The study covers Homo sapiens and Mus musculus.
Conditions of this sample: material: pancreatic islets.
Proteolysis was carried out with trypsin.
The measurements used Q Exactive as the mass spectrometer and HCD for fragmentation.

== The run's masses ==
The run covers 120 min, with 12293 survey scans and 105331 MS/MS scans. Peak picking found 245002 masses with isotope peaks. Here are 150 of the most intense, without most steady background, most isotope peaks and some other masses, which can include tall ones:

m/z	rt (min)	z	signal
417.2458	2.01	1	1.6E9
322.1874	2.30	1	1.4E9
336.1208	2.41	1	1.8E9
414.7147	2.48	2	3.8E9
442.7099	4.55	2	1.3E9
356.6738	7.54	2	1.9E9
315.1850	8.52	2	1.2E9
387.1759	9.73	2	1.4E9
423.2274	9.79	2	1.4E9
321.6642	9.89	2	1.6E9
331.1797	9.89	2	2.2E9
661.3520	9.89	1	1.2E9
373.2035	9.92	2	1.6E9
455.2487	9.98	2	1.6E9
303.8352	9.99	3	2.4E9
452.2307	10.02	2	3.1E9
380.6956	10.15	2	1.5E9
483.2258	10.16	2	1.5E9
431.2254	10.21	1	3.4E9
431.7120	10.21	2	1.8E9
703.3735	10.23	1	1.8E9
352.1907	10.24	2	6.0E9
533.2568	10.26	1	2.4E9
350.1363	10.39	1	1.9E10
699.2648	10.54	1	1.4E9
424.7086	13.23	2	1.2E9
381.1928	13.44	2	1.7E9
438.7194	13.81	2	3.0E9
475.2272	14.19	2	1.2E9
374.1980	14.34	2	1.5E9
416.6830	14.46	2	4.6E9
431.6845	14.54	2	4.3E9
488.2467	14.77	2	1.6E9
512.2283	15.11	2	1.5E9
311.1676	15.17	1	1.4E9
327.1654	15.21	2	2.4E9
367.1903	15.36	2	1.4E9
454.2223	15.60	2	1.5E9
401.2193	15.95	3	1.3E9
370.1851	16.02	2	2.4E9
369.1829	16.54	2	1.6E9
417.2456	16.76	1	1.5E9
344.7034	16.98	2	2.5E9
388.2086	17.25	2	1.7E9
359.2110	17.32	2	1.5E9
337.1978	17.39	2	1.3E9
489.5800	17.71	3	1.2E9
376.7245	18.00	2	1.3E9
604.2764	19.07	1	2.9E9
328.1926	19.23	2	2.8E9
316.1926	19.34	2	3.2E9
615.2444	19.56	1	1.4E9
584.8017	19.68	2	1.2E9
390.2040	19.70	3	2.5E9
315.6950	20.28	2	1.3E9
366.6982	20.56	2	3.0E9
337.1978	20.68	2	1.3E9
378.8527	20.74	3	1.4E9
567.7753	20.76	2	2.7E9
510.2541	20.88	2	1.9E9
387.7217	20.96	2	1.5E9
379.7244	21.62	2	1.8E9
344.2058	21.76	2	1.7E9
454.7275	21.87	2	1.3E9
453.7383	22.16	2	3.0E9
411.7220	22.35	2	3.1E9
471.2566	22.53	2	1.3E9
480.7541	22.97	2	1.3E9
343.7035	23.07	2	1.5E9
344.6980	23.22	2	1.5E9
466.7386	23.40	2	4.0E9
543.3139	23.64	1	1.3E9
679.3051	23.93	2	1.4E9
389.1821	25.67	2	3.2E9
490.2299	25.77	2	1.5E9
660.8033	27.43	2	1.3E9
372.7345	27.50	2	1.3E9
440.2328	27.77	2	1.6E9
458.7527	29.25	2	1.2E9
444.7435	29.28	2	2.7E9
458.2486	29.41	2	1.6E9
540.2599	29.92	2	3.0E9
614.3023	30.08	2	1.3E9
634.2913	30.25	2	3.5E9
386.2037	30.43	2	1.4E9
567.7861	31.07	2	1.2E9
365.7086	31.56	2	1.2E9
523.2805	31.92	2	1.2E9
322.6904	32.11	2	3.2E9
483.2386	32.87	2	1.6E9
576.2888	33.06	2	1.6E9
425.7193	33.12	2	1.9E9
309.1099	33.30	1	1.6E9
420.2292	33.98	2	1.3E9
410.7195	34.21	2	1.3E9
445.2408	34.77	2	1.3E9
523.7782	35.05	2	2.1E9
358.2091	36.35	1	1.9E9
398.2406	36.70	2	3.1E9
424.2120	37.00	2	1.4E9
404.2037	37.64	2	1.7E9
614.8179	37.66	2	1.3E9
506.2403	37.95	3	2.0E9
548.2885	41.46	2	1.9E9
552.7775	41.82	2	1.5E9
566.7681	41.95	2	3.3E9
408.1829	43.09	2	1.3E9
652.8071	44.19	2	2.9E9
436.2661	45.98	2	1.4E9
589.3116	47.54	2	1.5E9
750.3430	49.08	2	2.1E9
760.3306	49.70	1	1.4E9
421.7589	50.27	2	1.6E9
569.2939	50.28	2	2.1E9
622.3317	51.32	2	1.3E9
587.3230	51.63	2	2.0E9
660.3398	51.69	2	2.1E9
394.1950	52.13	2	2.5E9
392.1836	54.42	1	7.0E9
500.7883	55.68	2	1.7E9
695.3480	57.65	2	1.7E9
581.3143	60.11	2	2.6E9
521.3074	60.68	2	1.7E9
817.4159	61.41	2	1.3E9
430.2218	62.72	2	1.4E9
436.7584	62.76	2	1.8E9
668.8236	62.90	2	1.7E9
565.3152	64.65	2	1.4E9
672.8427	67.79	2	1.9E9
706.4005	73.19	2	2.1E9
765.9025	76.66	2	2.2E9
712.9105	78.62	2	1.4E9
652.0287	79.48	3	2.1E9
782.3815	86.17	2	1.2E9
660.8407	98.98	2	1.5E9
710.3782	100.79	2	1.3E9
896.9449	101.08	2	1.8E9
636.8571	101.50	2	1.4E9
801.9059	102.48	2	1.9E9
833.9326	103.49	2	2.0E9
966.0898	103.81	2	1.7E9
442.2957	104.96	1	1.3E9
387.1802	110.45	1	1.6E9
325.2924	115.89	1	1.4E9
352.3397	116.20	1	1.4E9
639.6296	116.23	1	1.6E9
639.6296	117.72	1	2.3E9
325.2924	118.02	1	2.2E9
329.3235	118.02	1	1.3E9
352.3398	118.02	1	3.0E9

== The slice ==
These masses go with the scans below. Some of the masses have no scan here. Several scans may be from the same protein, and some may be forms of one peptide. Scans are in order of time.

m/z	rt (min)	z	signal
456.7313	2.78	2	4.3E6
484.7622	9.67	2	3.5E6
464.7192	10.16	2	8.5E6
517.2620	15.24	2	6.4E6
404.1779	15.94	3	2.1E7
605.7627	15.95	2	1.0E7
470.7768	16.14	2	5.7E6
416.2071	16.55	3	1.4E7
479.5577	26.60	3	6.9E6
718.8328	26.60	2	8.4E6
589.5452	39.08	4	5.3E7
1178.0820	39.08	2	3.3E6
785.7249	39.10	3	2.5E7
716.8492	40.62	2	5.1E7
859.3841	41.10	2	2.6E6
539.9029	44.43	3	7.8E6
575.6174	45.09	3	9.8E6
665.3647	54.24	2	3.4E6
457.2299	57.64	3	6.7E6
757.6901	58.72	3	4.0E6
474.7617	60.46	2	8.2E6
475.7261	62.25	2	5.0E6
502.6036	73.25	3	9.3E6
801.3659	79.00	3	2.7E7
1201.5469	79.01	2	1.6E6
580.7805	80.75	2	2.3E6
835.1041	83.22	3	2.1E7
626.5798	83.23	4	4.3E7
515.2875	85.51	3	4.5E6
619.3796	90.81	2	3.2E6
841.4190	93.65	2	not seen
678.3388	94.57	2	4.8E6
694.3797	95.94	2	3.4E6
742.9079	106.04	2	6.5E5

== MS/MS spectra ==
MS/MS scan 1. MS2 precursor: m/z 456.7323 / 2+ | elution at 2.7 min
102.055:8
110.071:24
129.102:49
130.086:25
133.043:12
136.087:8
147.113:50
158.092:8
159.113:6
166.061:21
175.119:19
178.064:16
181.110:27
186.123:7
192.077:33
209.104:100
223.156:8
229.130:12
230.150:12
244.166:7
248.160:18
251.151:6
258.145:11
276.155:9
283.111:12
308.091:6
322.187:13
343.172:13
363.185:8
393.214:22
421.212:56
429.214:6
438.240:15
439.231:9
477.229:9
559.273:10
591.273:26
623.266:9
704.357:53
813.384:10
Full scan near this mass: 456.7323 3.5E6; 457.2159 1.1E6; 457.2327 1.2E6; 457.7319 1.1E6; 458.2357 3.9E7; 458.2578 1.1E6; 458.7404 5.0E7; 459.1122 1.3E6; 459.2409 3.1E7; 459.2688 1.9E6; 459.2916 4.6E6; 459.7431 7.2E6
Annotation: 147.113: y1 +K; 276.155: y2 +E; 363.185: y3 +S; 477.229: y4 +N; 591.273: y5 +N; 704.357: y6 +I; 421.212: y7^2 +H; 209.104: b2 +AH; 322.187: b3 +I; 129.102: y1-H2O; 130.086: y1-NH3; 258.145: y2-H2O; 181.110: a2; 223.156: internal HI-CO; 251.151: internal HI; 102.055: immonium E; 110.071: immonium H
Candidates, best first: {"AHINNSEK": "99%"}

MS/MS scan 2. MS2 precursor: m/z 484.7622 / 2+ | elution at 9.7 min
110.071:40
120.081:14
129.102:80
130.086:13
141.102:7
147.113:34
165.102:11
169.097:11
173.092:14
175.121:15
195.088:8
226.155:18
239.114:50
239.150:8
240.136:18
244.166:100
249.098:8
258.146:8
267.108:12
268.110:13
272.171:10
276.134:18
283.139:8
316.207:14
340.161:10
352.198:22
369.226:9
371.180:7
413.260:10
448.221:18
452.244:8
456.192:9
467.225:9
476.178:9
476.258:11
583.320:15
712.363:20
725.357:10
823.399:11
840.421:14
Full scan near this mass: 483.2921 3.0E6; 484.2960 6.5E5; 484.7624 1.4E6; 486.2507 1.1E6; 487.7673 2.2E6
Annotation: 147.113: y1 +K; 244.166: y2 +P; 583.320: y6; 712.363: y7 +E; 840.421: y8 +Q; 725.357: b7; 129.102: y1-H2O; 130.086: y1-NH3; 226.155: y2-H2O; 823.399: y8-NH3; 239.150: b2-H2O; 240.136: b2-NH3; 283.139: internal PGQ; 340.161: internal GPGQ
Candidates, best first: {"KQEGPGQPK": "99%"}

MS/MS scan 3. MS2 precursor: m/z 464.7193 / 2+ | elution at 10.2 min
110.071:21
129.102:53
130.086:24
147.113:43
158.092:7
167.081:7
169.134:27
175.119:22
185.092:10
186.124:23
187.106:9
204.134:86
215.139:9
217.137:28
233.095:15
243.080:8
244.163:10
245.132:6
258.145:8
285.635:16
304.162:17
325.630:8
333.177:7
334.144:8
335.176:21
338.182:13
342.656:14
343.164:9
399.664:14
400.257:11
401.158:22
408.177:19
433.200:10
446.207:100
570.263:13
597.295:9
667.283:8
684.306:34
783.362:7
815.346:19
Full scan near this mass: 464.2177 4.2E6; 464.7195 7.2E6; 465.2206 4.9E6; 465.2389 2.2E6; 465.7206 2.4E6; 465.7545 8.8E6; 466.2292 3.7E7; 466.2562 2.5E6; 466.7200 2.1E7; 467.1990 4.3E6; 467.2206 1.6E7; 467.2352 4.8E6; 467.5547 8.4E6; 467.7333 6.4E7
Annotation: 175.119: y1 +R; 304.162: y2 +E; 433.200: y3 +E; 570.263: y4 +H; 285.635: y4^2; 684.306: y5 +N; 342.656: y5^2; 815.346: y6 +M; 408.177: y6^2; 245.132: b2 +IM; 158.092: y1-NH3; 667.283: y5-NH3; 334.144: y5-NH3^2; 399.664: y6-NH3^2; 217.137: a2; 110.071: immonium H
Candidates, best first: {"IMNHEER": "99%"}

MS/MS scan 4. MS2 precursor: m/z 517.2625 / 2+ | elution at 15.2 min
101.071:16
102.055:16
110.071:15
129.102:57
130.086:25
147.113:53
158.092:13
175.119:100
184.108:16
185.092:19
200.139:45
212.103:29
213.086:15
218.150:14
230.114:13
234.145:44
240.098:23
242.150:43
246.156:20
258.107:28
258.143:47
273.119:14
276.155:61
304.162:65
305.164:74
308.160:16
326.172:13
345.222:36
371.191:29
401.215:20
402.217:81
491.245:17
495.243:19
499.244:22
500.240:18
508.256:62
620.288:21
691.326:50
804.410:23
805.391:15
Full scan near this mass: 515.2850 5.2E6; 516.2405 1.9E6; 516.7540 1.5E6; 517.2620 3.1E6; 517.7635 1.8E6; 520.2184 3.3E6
Annotation: 147.113: y1 +K; 234.145: y2 +S; 491.245: y4 +QE; 620.288: y5 +E; 691.326: y6 +A; 804.410: y7 +I; 230.114: b2 +QT; 129.102: y1-H2O; 130.086: y1-NH3; 212.103: b2-H2O; 213.086: b2-NH3; 326.172: b3-NH3; 101.071: a1; 508.256: precursor-H2O^2; 102.055: immonium E
Candidates, best first: {"QTIAEQESK": "99%"}

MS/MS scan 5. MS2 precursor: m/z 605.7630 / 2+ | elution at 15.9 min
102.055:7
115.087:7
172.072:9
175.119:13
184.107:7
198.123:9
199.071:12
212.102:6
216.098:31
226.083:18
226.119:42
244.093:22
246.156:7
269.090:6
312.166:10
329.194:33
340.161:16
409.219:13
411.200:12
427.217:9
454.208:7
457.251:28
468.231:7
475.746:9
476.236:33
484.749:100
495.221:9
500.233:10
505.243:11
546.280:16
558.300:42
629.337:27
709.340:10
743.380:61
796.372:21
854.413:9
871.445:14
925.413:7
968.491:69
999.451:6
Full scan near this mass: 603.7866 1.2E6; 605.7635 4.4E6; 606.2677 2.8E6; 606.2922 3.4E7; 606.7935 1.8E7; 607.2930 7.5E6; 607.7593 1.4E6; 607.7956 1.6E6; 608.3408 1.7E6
Annotation: 175.119: y1 +R; 246.156: y2 +A; 409.219: y3 +Y; 546.280: y4 +H; 709.340: y5 +Y; 796.372: y6 +S; 925.413: y7 +E; 172.072: b2 +GN; 454.208: y7-H2O^2; 269.090: b3-NH3; 102.055: immonium E
Candidates, best first: {"GNNESYHYAR": "90%"}
Further peaks fit a co-eluting peptide: NEPQNATGAPGR, charge 2, m/z 606.29; its peaks: 244.093: b2; 329.194: y3; 457.251: y5; 558.300: y6; 629.337: y7; 743.380: y8; 968.491: y10

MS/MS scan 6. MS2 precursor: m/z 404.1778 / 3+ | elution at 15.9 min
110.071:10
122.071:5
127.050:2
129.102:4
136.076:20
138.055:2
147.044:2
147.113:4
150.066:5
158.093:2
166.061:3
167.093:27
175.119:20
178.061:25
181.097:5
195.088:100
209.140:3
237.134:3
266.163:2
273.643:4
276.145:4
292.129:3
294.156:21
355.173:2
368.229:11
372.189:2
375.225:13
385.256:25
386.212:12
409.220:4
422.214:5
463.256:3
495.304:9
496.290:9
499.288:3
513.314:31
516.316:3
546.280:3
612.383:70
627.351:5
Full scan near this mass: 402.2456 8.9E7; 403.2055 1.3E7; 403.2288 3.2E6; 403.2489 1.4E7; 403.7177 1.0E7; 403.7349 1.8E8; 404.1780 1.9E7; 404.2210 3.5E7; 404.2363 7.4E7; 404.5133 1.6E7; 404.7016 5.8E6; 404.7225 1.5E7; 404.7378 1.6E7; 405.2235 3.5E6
The same neutral mass as scan 5, at another charge and at about the same time. Recurring here: that scan's y1, y3 and y4.
Annotation: 175.119: y1 +R; 409.220: y3 +YA; 546.280: y4 +H; 273.643: y4^2; 355.173: y5^2 +Y; 158.093: y1-NH3; 110.071: immonium H; 136.076: immonium Y
Candidates, best first: {"GNNESYHYAR": "90%"}

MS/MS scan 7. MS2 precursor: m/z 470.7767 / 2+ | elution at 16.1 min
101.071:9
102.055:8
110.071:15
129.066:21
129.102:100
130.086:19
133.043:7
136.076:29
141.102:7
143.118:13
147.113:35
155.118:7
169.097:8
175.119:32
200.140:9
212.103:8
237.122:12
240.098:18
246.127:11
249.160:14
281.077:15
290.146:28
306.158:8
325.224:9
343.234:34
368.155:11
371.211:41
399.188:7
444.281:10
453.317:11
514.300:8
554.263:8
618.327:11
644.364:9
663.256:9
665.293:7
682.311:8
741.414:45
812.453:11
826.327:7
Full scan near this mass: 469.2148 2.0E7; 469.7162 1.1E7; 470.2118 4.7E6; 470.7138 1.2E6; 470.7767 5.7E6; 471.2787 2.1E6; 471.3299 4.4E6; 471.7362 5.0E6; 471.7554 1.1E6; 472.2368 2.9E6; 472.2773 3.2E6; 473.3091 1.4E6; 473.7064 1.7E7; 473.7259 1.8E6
Annotation: 147.113: y1 +K; 343.234: y3 +PV; 444.281: y4 +T; 644.364: y6 +AE; 741.414: y7 +P; 371.211: y7^2; 812.453: y8 +A; 200.140: b2 +KA; 129.102: y1-H2O; 130.086: y1-NH3; 325.224: y3-H2O; 399.188: internal PAET; 102.055: immonium E
Candidates, best first: {"KAPAETPVK": "99%"}

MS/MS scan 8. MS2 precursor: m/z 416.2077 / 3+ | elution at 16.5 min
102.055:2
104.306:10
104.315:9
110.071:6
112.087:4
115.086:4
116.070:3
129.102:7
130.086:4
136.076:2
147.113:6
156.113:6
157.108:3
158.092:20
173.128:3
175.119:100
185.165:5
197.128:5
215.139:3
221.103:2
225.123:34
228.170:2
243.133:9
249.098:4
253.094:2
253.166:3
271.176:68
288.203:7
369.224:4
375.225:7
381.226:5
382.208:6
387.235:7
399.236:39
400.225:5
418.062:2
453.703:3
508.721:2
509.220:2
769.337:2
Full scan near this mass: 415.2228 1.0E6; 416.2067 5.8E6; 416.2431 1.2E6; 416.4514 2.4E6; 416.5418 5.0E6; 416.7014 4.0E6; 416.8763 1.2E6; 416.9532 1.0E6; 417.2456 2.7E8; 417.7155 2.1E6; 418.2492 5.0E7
Annotation: 147.113: y1 +K; 769.337: y6; 453.703: y7^2 +H; 129.102: y1-H2O; 130.086: y1-NH3; 508.721: y8-H2O^2; 509.220: y8-NH3^2; 185.165: a2; 102.055: immonium E; 110.071: immonium H; 136.076: immonium Y
Candidates, best first: {"VLQHYQESDK": "90%"}

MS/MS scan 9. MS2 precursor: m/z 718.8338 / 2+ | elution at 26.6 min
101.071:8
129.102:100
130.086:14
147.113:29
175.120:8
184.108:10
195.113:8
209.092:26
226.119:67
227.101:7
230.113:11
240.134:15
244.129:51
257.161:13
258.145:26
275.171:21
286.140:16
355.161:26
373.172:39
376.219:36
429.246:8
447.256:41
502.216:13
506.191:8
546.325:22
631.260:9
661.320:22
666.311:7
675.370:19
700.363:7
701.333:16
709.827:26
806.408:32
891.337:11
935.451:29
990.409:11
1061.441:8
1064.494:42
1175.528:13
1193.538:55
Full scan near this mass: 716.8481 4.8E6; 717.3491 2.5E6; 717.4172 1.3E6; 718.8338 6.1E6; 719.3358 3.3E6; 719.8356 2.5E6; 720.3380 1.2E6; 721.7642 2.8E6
Annotation: 147.113: y1 +K; 275.171: y2 +Q; 376.219: y3 +T; 447.256: y4 +A; 546.325: y5 +V; 675.370: y6 +E; 806.408: y7 +M; 935.451: y8 +E; 1064.494: y9 +E; 1193.538: y10 +E; 661.320: y11^2 +K; 244.129: b2 +DK; 373.172: b3 +E; 502.216: b4 +E; 631.260: b5 +E; 891.337: b7 +ME; 990.409: b8 +V; 1061.441: b9 +A; 129.102: y1-H2O; 130.086: y1-NH3; 257.161: y2-H2O; 258.145: y2-NH3; 429.246: y4-H2O; 1175.528: y10-H2O; 226.119: b2-H2O; 227.101: b2-NH3; 355.161: b3-H2O; 709.827: precursor-H2O^2; 230.113: internal TQ; 101.071: immonium Q
Candidates, best first: {"DKEEEMEVATQK": "99%"}

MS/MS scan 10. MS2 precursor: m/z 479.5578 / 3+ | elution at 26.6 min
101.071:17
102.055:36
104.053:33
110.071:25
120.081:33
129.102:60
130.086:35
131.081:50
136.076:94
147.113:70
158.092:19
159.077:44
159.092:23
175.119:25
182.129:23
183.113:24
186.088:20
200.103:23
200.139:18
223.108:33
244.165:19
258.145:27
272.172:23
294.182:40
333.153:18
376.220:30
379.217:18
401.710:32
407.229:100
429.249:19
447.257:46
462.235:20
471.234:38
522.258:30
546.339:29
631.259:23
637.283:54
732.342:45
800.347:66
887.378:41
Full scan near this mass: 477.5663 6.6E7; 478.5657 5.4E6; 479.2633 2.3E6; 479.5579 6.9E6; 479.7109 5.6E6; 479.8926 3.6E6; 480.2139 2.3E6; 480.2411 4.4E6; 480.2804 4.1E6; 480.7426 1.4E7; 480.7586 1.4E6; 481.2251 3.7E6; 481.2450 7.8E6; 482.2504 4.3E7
The same neutral mass as scan 9, at another charge and at about the same time. Recurring here: scan 9's b5, y1, y3 and y4.
Annotation: 147.113: y1 +K; 376.220: y3 +TQ; 447.257: y4 +A; 631.259: b5; 129.102: y1-H2O; 130.086: y1-NH3; 258.145: y2-NH3; 429.249: y4-H2O; 101.071: immonium Q; 102.055: immonium E; 104.053: immonium M
Candidates, best first: {"DKEEEMEVATQK": "90%"}
Further peaks fit a co-eluting peptide: ASYDDPYK, charge 2, m/z 479.71; its peaks: 159.077: b2; 407.229: y3; 522.258: y4; 637.283: y5; 800.347: y6; 887.378: y7

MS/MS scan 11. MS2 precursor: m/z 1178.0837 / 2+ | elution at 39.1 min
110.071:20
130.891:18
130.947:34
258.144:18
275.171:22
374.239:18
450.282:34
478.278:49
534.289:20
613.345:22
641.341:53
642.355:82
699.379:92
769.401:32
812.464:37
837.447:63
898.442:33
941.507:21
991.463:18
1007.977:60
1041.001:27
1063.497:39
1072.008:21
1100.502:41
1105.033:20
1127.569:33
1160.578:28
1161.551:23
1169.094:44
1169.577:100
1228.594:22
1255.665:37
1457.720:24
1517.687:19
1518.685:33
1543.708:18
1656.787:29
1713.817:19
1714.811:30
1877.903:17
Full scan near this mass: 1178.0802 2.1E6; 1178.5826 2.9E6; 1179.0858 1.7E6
Compared with scan 8, this peptide measures about 1108.55 Da heavier. Moved by the same mass, divided by the ion's charge: scan 8's y1 to 1255.665 (y12 here), y6 to 1877.903 (y17 here), y7^2 to 1007.977 (y18^2 here).
Annotation: 275.171: y2 +QK; 374.239: y3 +V; 642.355: y6 +PGN; 699.379: y7 +G; 812.464: y8 +L; 941.507: y9 +E; 1127.569: y11 +GE; 1255.665: y12 +K; 1457.720: y14 +SD; 1714.811: y16 +QE; 1877.903: y17 +Y; 1007.977: y18^2 +H; 1072.008: y19^2 +Q; 478.278: b4; 641.341: b5 +Y; 769.401: b6 +Q; 898.442: b7 +E; 1100.502: b9 +SD; 1228.594: b10 +K; 1543.708: b13 +GEE; 1656.787: b14 +L; 1713.817: b15 +G; 991.463: b18^2 +PGN; 1041.001: b19^2 +V; 1105.033: b20^2 +Q; 258.144: y2-NH3; 1063.497: y19-NH3^2; 450.282: a4; 613.345: a5; 1169.577: precursor-NH3^2; 110.071: immonium H
Candidates, best first: {"VLQHYQESDKGEELGPGNVQK": "99%"}

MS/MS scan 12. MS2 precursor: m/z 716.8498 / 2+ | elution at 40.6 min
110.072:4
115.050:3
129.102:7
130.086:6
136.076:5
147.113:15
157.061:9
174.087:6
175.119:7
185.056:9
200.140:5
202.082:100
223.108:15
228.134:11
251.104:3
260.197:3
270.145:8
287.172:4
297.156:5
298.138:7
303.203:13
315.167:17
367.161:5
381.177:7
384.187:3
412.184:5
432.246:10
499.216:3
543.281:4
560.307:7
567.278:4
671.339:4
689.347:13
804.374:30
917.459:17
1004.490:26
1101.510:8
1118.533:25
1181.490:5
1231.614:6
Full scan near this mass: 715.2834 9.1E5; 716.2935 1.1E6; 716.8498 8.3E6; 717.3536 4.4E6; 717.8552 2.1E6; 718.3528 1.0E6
Annotation: 147.113: y1 +K; 303.203: y3 +GV; 432.246: y4 +E; 560.307: y5 +Q; 689.347: y6 +E; 804.374: y7 +D; 917.459: y8 +L; 1004.490: y9 +S; 1118.533: y10 +N; 1231.614: y11 +L; 202.082: b2 +SN; 315.167: b3 +L; 129.102: y1-H2O; 130.086: y1-NH3; 543.281: y5-NH3; 671.339: y6-H2O; 1101.510: y10-NH3; 185.056: b2-NH3; 297.156: b3-H2O; 298.138: b3-NH3; 412.184: b4-NH3; 499.216: b5-NH3; 174.087: a2; 287.172: a3; 200.140: internal NL-CO; 228.134: internal NL
Candidates, best first: {"SNLNSLDEQEGVK": "99%"}

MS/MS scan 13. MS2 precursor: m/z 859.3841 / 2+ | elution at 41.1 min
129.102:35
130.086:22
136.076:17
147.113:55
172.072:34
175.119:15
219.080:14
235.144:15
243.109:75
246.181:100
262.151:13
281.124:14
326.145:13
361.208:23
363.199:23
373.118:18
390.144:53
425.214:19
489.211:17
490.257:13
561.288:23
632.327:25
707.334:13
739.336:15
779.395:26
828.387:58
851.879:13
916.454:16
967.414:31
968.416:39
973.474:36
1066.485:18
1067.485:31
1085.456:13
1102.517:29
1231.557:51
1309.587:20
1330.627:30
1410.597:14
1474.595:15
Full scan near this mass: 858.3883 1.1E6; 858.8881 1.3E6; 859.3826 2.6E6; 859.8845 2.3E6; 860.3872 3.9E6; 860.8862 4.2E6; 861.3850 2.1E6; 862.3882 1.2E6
Annotation: 175.119: y1 +R; 262.151: y2 +S; 363.199: y3 +T; 967.414: y8; 1066.485: y9 +V; 235.144: a2; 136.076: immonium Y
Candidates, best first: {"VYM[Oxidation]NQVC[Carbamidomethyl]DDTITSR": "90%"}

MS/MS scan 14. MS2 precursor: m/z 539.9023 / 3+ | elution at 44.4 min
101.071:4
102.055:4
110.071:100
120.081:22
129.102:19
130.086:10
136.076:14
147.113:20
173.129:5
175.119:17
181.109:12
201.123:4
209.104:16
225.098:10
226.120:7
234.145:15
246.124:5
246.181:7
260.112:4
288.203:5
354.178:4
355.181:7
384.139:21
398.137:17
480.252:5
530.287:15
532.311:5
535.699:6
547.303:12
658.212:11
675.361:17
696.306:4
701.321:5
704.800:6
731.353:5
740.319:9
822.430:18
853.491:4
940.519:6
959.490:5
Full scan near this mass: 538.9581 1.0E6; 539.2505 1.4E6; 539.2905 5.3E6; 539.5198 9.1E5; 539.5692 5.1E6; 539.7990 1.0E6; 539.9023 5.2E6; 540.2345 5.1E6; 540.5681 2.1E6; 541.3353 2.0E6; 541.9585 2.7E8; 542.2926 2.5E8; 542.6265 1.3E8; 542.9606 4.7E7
Annotation: 175.119: y1 +R; 288.203: y2 +L; 547.303: y4 +MQ; 675.361: y5 +Q; 822.430: y6 +F; 959.490: y7 +H; 480.252: y7^2; 704.800: y10^2 +C[Carbamidomethyl]C[Carbamidomethyl]E; 740.319: y11^2 +A; 209.104: b2 +HA; 658.212: b5 +C[Carbamidomethyl]C[Carbamidomethyl]E; 398.137: b6^2 +H; 535.699: b8^2 +FQ; 181.109: a2; 101.071: immonium Q; 102.055: immonium E; 110.071: immonium H; 120.081: immonium F
Candidates, best first: {"HAC[Carbamidomethyl]C[Carbamidomethyl]EHFQMQLR as its M+1 isotope": "99%"}

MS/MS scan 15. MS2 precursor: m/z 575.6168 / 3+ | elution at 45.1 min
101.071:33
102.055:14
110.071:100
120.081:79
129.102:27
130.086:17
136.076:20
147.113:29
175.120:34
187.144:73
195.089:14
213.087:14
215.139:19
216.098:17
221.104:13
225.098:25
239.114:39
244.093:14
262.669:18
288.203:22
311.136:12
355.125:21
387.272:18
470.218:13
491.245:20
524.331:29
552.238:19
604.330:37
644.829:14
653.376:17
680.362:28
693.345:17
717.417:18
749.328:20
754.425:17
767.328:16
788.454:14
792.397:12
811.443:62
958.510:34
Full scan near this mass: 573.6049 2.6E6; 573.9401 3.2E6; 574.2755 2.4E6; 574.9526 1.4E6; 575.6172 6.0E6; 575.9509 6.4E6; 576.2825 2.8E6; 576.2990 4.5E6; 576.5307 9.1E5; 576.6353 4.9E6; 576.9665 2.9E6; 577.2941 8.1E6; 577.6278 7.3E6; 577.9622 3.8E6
Annotation: no assignments
Candidates, best first: no reliable match
Several fragments fit a peptide of similar m/z: TLSHPQQM[Oxidation]ALLDQTK, charge 3, m/z 576.30; its peaks: 147.113: y1; 215.139: b2; 491.245: y4; 604.330: y5; 717.417: y6; 788.454: y7; 792.397: b7

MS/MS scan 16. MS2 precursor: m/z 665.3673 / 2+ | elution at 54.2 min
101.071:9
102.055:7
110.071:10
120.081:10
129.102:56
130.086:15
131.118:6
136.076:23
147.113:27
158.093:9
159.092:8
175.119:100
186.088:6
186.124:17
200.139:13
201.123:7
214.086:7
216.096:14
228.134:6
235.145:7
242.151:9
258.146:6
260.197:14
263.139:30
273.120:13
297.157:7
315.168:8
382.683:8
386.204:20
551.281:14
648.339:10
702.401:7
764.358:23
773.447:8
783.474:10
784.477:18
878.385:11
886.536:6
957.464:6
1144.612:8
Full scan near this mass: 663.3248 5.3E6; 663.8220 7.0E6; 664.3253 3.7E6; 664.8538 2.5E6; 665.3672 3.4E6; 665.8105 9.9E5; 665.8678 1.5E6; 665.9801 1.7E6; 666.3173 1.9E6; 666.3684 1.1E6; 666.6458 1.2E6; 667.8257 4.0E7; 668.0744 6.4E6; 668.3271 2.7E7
Annotation: 147.113: y1 +K; 260.197: y2 +I; 702.401: y6; 773.447: y7 +A; 886.536: y8 +L; 1144.612: y10 +EE; 186.124: b2 +GK; 315.168: b3 +E; 957.464: b9; 129.102: y1-H2O; 130.086: y1-NH3; 297.157: b3-H2O; 102.055: immonium E
Candidates, best first: {"GKEELAEAEIIK": "99%"}

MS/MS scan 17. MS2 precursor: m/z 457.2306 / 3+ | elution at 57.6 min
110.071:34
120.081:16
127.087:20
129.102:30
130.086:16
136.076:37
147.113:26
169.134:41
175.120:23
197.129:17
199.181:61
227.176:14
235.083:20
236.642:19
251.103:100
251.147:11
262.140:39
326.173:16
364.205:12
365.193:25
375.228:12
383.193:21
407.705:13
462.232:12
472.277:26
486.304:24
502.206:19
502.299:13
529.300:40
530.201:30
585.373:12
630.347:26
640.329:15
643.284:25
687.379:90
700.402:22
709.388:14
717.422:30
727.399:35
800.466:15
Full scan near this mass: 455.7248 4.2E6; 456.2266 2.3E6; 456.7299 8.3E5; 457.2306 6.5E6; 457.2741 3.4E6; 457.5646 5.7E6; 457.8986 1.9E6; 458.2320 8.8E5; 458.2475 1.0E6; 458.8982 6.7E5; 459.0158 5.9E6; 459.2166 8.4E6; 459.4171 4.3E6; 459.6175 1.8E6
Annotation: 147.113: y1 +K; 262.140: y2 +D; 375.228: y3 +L; 472.277: y4 +P; 236.642: y4^2; 529.300: y5 +G; 630.347: y6 +T; 727.399: y7 +P; 364.205: y7^2; 530.201: b4; 643.284: b5 +L; 129.102: y1-H2O; 130.086: y1-NH3; 709.388: y7-H2O; 251.103: a2; 502.206: a4; 326.173: internal PLD; 365.193: internal NHL; 383.193: internal GPLD; 110.071: immonium H; 136.076: immonium Y
Candidates, best first: {"DYNHLPTGPLDK": "99%"}

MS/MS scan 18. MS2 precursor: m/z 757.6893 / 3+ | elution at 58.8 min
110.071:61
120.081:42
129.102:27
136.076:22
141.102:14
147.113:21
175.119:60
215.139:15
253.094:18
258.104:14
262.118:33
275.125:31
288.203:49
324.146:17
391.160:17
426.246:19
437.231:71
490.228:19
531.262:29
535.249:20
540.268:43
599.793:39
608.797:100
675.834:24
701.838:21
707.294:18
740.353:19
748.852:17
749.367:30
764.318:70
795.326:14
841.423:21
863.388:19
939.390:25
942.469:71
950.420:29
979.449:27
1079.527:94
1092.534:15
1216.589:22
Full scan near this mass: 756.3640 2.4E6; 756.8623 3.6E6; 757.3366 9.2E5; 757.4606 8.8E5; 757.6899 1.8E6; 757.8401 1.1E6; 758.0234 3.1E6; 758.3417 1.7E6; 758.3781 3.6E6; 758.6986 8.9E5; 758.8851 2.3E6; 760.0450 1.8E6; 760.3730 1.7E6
Annotation: 175.119: y1 +R; 535.249: y5; 707.294: y7 +GD; 764.318: y8 +G; 863.388: y9 +V; 950.420: y10 +S; 253.094: b2 +DH; 795.326: b7; 979.449: b9 +LA; 490.228: b9^2; 1092.534: b10 +L; 110.071: immonium H
Candidates, best first: {"DHTPSQELALTQSVGGDSSADR": "90%"}

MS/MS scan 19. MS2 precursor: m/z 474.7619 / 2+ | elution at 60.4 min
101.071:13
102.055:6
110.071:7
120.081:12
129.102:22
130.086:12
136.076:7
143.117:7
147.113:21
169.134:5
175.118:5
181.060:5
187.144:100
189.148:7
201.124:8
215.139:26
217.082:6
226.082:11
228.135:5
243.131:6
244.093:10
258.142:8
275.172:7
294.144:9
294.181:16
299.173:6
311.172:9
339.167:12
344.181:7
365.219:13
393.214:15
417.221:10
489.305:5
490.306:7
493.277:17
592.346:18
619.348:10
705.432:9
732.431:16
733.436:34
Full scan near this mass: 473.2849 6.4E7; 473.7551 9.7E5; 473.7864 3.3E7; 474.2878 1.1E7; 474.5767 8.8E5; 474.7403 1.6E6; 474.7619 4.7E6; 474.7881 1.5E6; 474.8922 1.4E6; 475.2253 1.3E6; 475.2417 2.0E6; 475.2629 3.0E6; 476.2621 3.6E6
Annotation: 147.113: y1 +K; 294.181: y2 +F; 365.219: y3 +A; 493.277: y4 +Q; 592.346: y5 +V; 705.432: y6 +L; 244.093: b2 +EN; 129.102: y1-H2O; 130.086: y1-NH3; 226.082: b2-H2O; 339.167: b3-H2O; 102.055: a1; 299.173: internal VQA; 101.071: immonium Q; 120.081: immonium F
Candidates, best first: {"ENLVQAFK": "99%"}

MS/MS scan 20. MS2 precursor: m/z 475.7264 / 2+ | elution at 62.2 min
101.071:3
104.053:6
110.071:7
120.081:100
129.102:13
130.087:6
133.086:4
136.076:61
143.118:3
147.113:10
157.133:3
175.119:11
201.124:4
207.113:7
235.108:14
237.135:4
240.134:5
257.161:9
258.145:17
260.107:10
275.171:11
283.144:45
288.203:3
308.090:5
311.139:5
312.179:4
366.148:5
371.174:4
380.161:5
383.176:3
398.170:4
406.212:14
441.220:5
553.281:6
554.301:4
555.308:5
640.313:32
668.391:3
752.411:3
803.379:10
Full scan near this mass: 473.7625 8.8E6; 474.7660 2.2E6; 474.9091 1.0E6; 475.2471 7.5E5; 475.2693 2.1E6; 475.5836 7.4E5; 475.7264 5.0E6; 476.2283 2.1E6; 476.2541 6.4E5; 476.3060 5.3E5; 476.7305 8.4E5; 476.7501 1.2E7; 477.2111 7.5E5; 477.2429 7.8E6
Annotation: 147.113: y1 +K; 275.171: y2 +Q; 406.212: y3 +M; 553.281: y4 +F; 640.313: y5 +S; 803.379: y6 +Y; 311.139: b2 +FY; 398.170: b3 +S; 129.102: y1-H2O; 130.087: y1-NH3; 257.161: y2-H2O; 258.145: y2-NH3; 380.161: b3-H2O; 283.144: a2; 207.113: internal SF-CO; 235.108: internal SF; 260.107: internal MQ; 366.148: internal SFM; 101.071: immonium Q; 104.053: immonium M; 120.081: immonium F; 136.076: immonium Y
Candidates, best first: {"FYSFMQK": "99%"}

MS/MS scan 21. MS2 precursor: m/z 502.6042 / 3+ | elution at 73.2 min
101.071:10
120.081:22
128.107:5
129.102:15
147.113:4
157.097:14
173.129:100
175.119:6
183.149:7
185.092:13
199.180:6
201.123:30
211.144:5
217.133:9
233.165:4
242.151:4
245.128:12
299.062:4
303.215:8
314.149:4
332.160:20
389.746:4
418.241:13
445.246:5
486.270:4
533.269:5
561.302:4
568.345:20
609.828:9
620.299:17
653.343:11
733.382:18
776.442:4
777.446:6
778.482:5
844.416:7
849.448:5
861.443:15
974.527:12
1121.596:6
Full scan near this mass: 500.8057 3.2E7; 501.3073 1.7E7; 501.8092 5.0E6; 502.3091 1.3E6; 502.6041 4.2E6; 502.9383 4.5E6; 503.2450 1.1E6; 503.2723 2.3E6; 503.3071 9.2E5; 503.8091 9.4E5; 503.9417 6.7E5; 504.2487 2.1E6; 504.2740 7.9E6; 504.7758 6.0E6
Annotation: 147.113: y1 +K; 303.215: y2 +R; 418.241: y3 +D; 533.269: y4 +D; 620.299: y5 +S; 733.382: y6 +L; 861.443: y7 +Q; 974.527: y8 +L; 1121.596: y9 +F; 561.302: y9^2; 609.828: y10^2 +P; 653.343: y11^2 +S; 201.123: b2 +TV; 129.102: y1-H2O; 844.416: y7-NH3; 173.129: a2; 157.097: internal SP-CO; 185.092: internal SP; 217.133: internal PF-CO; 242.151: internal LQ; 245.128: internal PF; 314.149: internal SPF-H2O; 332.160: internal SPF; 445.246: internal SPFL; 486.270: internal PFLQ; 101.071: immonium Q; 120.081: immonium F
Candidates, best first: {"TVSPFLQLSDDRK": "99%"}

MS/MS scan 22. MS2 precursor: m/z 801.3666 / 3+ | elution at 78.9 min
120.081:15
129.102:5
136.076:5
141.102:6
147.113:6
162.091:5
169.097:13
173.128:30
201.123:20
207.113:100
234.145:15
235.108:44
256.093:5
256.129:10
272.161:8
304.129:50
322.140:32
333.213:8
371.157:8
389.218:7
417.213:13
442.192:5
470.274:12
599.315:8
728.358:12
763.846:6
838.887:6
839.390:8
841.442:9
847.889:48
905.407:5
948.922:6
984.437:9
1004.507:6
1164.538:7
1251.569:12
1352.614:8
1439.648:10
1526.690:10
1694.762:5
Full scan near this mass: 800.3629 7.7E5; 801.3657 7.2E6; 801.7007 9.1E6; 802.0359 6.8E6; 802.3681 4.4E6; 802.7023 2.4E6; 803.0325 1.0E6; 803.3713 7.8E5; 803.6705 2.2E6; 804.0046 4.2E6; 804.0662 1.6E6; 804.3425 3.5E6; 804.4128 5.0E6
Annotation: 147.113: y1 +K; 234.145: y2 +S; 333.213: y3 +V; 470.274: y4 +H; 599.315: y5 +E; 728.358: y6 +E; 841.442: y7 +L; 1004.507: y8 +Y; 1164.538: y9 +C[Carbamidomethyl]; 1251.569: y10 +S; 1352.614: y11 +T; 1439.648: y12 +S; 1526.690: y13 +S; 763.846: y13^2; 1694.762: y15 +PA; 847.889: y15^2; 905.407: y16^2 +D; 948.922: y17^2 +S; 984.437: y18^2 +A; 235.108: b2 +SF; 322.140: b3 +S; 129.102: y1-H2O; 838.887: y15-H2O^2; 304.129: b3-H2O; 417.213: b4-H2O; 207.113: a2; 141.102: internal PA-CO; 169.097: internal PA; 173.128: internal SI-CO; 201.123: internal SI; 256.129: internal PAS; 272.161: internal SIA; 371.157: internal ASDP; 120.081: immonium F; 136.076: immonium Y; 839.390: y15-H2O^2 isotope
Candidates, best first: {"SFSIASDPASSTSC[Carbamidomethyl]YLEEHVSK": "99%"}

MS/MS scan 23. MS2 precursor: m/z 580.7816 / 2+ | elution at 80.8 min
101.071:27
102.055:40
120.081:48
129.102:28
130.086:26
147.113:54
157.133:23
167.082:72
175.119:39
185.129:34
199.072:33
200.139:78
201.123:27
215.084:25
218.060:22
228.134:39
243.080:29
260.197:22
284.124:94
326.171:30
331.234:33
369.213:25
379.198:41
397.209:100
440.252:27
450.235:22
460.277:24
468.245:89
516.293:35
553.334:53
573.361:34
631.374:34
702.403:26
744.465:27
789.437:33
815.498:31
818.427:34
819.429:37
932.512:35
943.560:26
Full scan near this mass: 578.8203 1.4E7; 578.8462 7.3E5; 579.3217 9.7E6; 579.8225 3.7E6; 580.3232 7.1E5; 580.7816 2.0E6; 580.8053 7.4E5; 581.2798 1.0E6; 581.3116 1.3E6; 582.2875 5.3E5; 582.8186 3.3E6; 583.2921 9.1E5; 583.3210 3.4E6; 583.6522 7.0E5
Annotation: 147.113: y1 +K; 260.197: y2 +L; 331.234: y3 +A; 460.277: y4 +E; 573.361: y5 +L; 702.403: y6 +E; 789.437: y7 +S; 243.080: b2 +[Gln->pyro-Glu]-QM; 129.102: y1-H2O; 130.086: y1-NH3; 215.084: a2; 101.071: immonium Q; 102.055: immonium E
Candidates, best first: {"[Gln->pyro-Glu]-QMESELEALK": "99%"}

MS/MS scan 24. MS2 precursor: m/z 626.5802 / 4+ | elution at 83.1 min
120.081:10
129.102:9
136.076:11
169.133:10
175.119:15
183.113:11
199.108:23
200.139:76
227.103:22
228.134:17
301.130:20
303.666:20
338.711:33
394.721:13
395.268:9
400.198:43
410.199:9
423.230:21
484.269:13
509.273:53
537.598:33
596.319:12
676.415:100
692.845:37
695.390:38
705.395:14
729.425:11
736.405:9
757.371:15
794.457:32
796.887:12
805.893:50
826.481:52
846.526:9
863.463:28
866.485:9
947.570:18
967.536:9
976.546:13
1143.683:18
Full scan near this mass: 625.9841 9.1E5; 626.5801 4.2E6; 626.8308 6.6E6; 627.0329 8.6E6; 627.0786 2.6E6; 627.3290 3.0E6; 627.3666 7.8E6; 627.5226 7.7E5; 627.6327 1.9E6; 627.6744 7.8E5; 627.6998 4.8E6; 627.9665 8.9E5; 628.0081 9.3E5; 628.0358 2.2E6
Annotation: 175.119: y1 +R; 729.425: y6; 866.485: y7 +H; 967.536: y8 +T; 484.269: y8^2; 692.845: y13^2; 757.371: y14^2 +E; 805.893: y15^2 +P; 537.598: y15^3; 301.130: b2 +YH; 400.198: b3 +V; 596.319: b5 +PV; 695.390: b6 +V; 794.457: b7 +V; 796.887: y15-H2O^2; 395.268: internal VPVV; 136.076: immonium Y
Candidates, best first: {"YHVPVVVVPEGSASDTHEQAILR": "99%"}
Further peaks fit a co-eluting peptide: NLPPSGAVPVTGIPPHVVK, charge 3, m/z 627.03; its peaks: 228.134: b2; 509.273: b5; 676.415: y6; 736.405: b8; 846.526: y8; 947.570: y9; 1143.683: y11

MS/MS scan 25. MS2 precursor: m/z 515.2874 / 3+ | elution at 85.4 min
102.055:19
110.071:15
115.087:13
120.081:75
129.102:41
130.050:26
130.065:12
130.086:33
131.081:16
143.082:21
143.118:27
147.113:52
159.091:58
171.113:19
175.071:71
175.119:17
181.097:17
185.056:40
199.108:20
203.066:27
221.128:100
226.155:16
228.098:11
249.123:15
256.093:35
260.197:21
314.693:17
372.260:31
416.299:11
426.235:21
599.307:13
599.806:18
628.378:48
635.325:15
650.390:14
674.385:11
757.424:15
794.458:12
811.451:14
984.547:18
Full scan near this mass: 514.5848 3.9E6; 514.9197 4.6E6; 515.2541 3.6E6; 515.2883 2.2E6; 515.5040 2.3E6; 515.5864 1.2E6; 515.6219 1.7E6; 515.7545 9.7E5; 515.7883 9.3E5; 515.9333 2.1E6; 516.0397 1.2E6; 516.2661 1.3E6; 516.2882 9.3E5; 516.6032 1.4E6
Annotation: 175.119: y1 +R; 416.299: y3 +IK; 628.378: y5 +PD; 314.693: y5^2; 757.424: y6 +E; 984.547: y8 +NI; 249.123: b2 +TF; 221.128: a2; 426.235: internal PTIN; 102.055: immonium E; 120.081: immonium F
Candidates, best first: {"TFPTINIEPDIKR": "99%"}

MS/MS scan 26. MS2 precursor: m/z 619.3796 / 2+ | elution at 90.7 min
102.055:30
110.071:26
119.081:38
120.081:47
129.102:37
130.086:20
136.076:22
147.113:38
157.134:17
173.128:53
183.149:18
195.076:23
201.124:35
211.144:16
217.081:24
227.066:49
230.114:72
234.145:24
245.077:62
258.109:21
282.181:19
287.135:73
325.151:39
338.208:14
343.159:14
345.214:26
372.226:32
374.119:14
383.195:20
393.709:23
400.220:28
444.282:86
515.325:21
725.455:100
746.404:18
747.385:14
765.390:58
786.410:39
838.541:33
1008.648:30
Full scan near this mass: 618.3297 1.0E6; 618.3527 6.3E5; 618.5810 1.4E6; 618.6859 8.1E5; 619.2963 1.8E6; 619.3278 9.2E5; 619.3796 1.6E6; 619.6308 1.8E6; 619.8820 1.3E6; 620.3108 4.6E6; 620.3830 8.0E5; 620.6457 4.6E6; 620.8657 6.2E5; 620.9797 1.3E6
Annotation: 147.113: y1 +K; 234.145: y2 +S; 444.282: y4 +PI; 725.455: y7 +PLA; 838.541: y8 +I; 1008.648: y10 +GI; 230.114: b2 +TQ; 287.135: b3 +G; 400.220: b4 +I; 129.102: y1-H2O; 130.086: y1-NH3; 383.195: b4-NH3; 372.226: a4; 282.181: internal PLA
Candidates, best first: {"TQGIIPLAPISK": "99%"}

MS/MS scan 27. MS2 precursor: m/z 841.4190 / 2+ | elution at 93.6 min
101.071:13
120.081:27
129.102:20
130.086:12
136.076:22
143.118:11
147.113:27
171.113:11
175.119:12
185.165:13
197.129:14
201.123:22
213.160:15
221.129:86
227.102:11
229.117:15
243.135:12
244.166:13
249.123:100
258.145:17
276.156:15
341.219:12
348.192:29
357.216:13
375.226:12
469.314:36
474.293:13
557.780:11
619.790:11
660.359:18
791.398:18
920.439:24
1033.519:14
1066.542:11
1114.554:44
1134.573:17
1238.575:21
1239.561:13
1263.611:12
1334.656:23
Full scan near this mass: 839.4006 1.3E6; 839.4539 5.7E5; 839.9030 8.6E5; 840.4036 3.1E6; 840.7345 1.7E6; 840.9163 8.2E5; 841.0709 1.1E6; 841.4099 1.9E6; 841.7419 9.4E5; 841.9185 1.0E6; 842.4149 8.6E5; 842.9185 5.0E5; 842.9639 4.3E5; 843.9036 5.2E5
Annotation: 147.113: y1 +K; 276.156: y2 +E; 375.226: y3 +V; 474.293: y4 +V; 660.359: y6 +GE; 791.398: y7 +M; 920.439: y8 +E; 1033.519: y9 +L; 1134.573: y10 +T; 1263.611: y11 +E; 1334.656: y12 +A; 249.123: b2 +TF; 348.192: b3 +V; 129.102: y1-H2O; 130.086: y1-NH3; 258.145: y2-H2O; 357.216: y3-H2O; 221.129: a2; 143.118: internal VA-CO; 171.113: internal VA; 201.123: internal EV-CO; 229.117: internal EV; 243.135: internal LE; 120.081: immonium F
Candidates, best first: {"TFVAETLEMGEVVEK": "99%"}

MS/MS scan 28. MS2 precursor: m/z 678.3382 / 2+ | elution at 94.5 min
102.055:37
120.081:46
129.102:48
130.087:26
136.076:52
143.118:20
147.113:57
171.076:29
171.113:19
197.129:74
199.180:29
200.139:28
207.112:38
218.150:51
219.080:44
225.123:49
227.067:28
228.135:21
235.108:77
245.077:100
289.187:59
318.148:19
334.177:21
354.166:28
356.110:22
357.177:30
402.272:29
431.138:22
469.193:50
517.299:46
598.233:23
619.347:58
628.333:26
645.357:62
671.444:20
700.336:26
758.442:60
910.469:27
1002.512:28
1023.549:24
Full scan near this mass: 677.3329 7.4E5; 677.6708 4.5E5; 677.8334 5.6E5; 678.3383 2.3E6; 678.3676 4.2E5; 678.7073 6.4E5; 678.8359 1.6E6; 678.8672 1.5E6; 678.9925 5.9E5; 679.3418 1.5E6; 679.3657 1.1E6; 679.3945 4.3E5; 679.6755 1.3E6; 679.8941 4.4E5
Annotation: 147.113: y1 +K; 218.150: y2 +A; 289.187: y3 +A; 402.272: y4 +L; 517.299: y5 +D; 645.357: y6 +Q; 758.442: y7 +L; 1002.512: y9 +DE; 225.123: b2 +[Gln->pyro-Glu]-QL; 354.166: b3 +E; 469.193: b4 +D; 598.233: b5 +E; 129.102: y1-H2O; 130.087: y1-NH3; 200.139: y2-H2O; 628.333: y6-NH3; 207.112: b2-H2O; 197.129: a2; 227.067: internal ED-H2O; 245.077: internal ED; 357.177: internal LQD; 102.055: immonium E
Candidates, best first: {"[Gln->pyro-Glu]-QLEDELQDLAAK": "99%"}
Further peaks fit a co-eluting peptide: YAVLYQPLFDK, charge 2, m/z 678.86; its peaks: 235.108: b2; 334.177: b3; 619.347: y5; 910.469: y7; 1023.549: y8

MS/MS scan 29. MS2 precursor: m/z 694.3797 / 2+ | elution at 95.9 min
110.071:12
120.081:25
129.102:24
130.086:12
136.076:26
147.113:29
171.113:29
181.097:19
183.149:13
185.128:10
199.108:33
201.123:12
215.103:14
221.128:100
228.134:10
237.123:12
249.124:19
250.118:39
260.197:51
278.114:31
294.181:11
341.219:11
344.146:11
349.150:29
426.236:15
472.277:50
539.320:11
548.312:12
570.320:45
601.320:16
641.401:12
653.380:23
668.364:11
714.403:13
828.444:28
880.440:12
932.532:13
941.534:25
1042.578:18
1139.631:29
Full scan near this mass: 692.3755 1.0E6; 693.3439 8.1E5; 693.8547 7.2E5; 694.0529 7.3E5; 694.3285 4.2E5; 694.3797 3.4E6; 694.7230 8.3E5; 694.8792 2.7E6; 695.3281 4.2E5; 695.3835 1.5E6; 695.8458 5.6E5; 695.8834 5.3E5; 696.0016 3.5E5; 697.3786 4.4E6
Relative to scan 25, this peptide measures about 156.10 Da lighter. Shared peaks include that scan's b2. Moved by the same mass: that scan's y3 to 260.197 (y2 here), y5 to 472.277 (y4 here), y6 to 601.320 (y5 here), y8 to 828.444 (y7 here).
Annotation: 147.113: y1 +K; 260.197: y2 +I; 472.277: y4 +PD; 601.320: y5 +E; 714.403: y6 +I; 828.444: y7 +N; 941.534: y8 +I; 1042.578: y9 +T; 1139.631: y10 +P; 570.320: y10^2; 249.124: b2 +TF; 129.102: y1-H2O; 130.086: y1-NH3; 221.128: a2; 171.113: internal PT-CO; 181.097: internal PT-H2O; 199.108: internal PT; 228.134: internal IN; 341.219: internal INI; 426.236: internal PTIN; 539.320: internal PTINI; 668.364: internal PTINIE; 120.081: immonium F
Candidates, best first: {"TFPTINIEPDIK": "99%"}

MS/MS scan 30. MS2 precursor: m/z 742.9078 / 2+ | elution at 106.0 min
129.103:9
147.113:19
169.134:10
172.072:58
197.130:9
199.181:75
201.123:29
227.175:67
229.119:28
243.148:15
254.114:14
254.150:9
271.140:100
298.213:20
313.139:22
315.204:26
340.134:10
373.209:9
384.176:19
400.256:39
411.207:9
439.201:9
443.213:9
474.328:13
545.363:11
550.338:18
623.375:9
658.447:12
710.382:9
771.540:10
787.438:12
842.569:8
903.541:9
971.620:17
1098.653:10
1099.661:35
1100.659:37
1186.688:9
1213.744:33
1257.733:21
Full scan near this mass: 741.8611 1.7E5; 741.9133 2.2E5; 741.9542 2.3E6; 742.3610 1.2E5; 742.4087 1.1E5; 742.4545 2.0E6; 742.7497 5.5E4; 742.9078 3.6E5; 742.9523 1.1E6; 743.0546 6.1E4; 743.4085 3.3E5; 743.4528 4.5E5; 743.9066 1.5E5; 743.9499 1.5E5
Annotation: 147.113: y1 +K; 315.204: y3 +PA; 787.438: y7; 229.119: b2 +DL; 129.103: y1-H2O; 201.123: a2
Candidates, best first: {"DLLDQILMLDPAK": "90%"}

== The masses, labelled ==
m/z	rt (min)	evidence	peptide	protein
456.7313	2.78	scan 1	AHINNSEK	INTS13
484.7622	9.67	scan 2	KQEGPGQPK	PRKRIP1
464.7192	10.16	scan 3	IMNHEER	CDC42BPB
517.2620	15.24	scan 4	QTIAEQESK	AKAP9
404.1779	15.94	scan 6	GNNESYHYAR	GBE1
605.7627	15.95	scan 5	GNNESYHYAR	GBE1
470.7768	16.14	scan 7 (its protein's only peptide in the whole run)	KAPAETPVK	RBM45 (rests on one peptide)
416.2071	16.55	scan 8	VLQHYQESDK	MTCH2
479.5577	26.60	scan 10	DKEEEMEVATQK	CDC42BPB
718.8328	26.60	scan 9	DKEEEMEVATQK	CDC42BPB
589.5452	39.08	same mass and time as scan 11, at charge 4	VLQHYQESDKGEELGPGNVQK	MTCH2
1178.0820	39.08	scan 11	VLQHYQESDKGEELGPGNVQK	MTCH2
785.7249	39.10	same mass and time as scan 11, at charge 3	VLQHYQESDKGEELGPGNVQK	MTCH2
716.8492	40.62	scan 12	SNLNSLDEQEGVK	GGCT
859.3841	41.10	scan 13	VYM[Oxidation]NQVC[Carbamidomethyl]DDTITSR	ARMCX3
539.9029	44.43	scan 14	HAC[Carbamidomethyl]C[Carbamidomethyl]EHFQMQLR as its M+1 isotope	CYP1A1
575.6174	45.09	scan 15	unassigned	-
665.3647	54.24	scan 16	GKEELAEAEIIK	INTS13
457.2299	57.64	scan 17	DYNHLPTGPLDK	DMAC2L
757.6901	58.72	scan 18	DHTPSQELALTQSVGGDSSADR	METTL3
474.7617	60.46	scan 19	ENLVQAFK	DMAC2L
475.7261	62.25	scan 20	FYSFMQK	CYP1A1
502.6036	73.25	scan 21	TVSPFLQLSDDRK	BSPRY
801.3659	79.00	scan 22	SFSIASDPASSTSC[Carbamidomethyl]YLEEHVSK	CYP1A1
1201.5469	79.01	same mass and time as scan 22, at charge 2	SFSIASDPASSTSC[Carbamidomethyl]YLEEHVSK	CYP1A1
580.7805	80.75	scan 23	[Gln->pyro-Glu]-QMESELEALK	CDC42BPB
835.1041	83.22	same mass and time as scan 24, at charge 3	YHVPVVVVPEGSASDTHEQAILR	RPN2
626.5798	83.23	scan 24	YHVPVVVVPEGSASDTHEQAILR	RPN2
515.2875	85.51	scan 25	TFPTINIEPDIKR	GPX2
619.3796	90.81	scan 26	TQGIIPLAPISK	INTS13
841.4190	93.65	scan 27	TFVAETLEMGEVVEK	AKAP9
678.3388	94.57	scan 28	[Gln->pyro-Glu]-QLEDELQDLAAK	CDC42BPB
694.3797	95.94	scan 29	TFPTINIEPDIK	GPX2
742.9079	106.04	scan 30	DLLDQILMLDPAK	PRP4K

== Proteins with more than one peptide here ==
- Scans 1, 16 and 26: 3 peptides of Integrator complex subunit 13 (INTS13, Q9NVM9). These scans cover residues 38-49, 542-549 and 610-621 of its 706 residues.
- Scans 3, 9, 10, 23 and 28: 4 peptides of Serine/threonine-protein kinase MRCK beta (CDC42BPB, Q9Y5S2). These scans cover residues 293-299, 600-611, 656-665 and 796-807 of its 1711 residues.
- Scans 4 and 27: 2 peptides of A-kinase anchor protein 9 (AKAP9, Q99996). These scans cover residues 549-557 and 922-936 of its 3907 residues.
- Scans 8 and 11: 2 peptides of Mitochondrial carrier homolog 2 (MTCH2, Q9Y6C9). These scans cover residues 91-111 of its 303 residues.
- Scans 14, 20 and 22: 3 peptides of Cytochrome P450 1A1 (CYP1A1, P04798). These scans cover residues 144-165, 258-264 and 500-511 of its 512 residues.
- Scans 17 and 19: 2 peptides of ATP synthase subunit s, mitochondrial (DMAC2L, Q99766). These scans cover residues 73-84 and 180-187 of its 200 residues.
- Scans 25 and 29: 2 peptides of Glutathione peroxidase 2 (GPX2, P18283). These scans cover residues 172-184 of its 190 residues.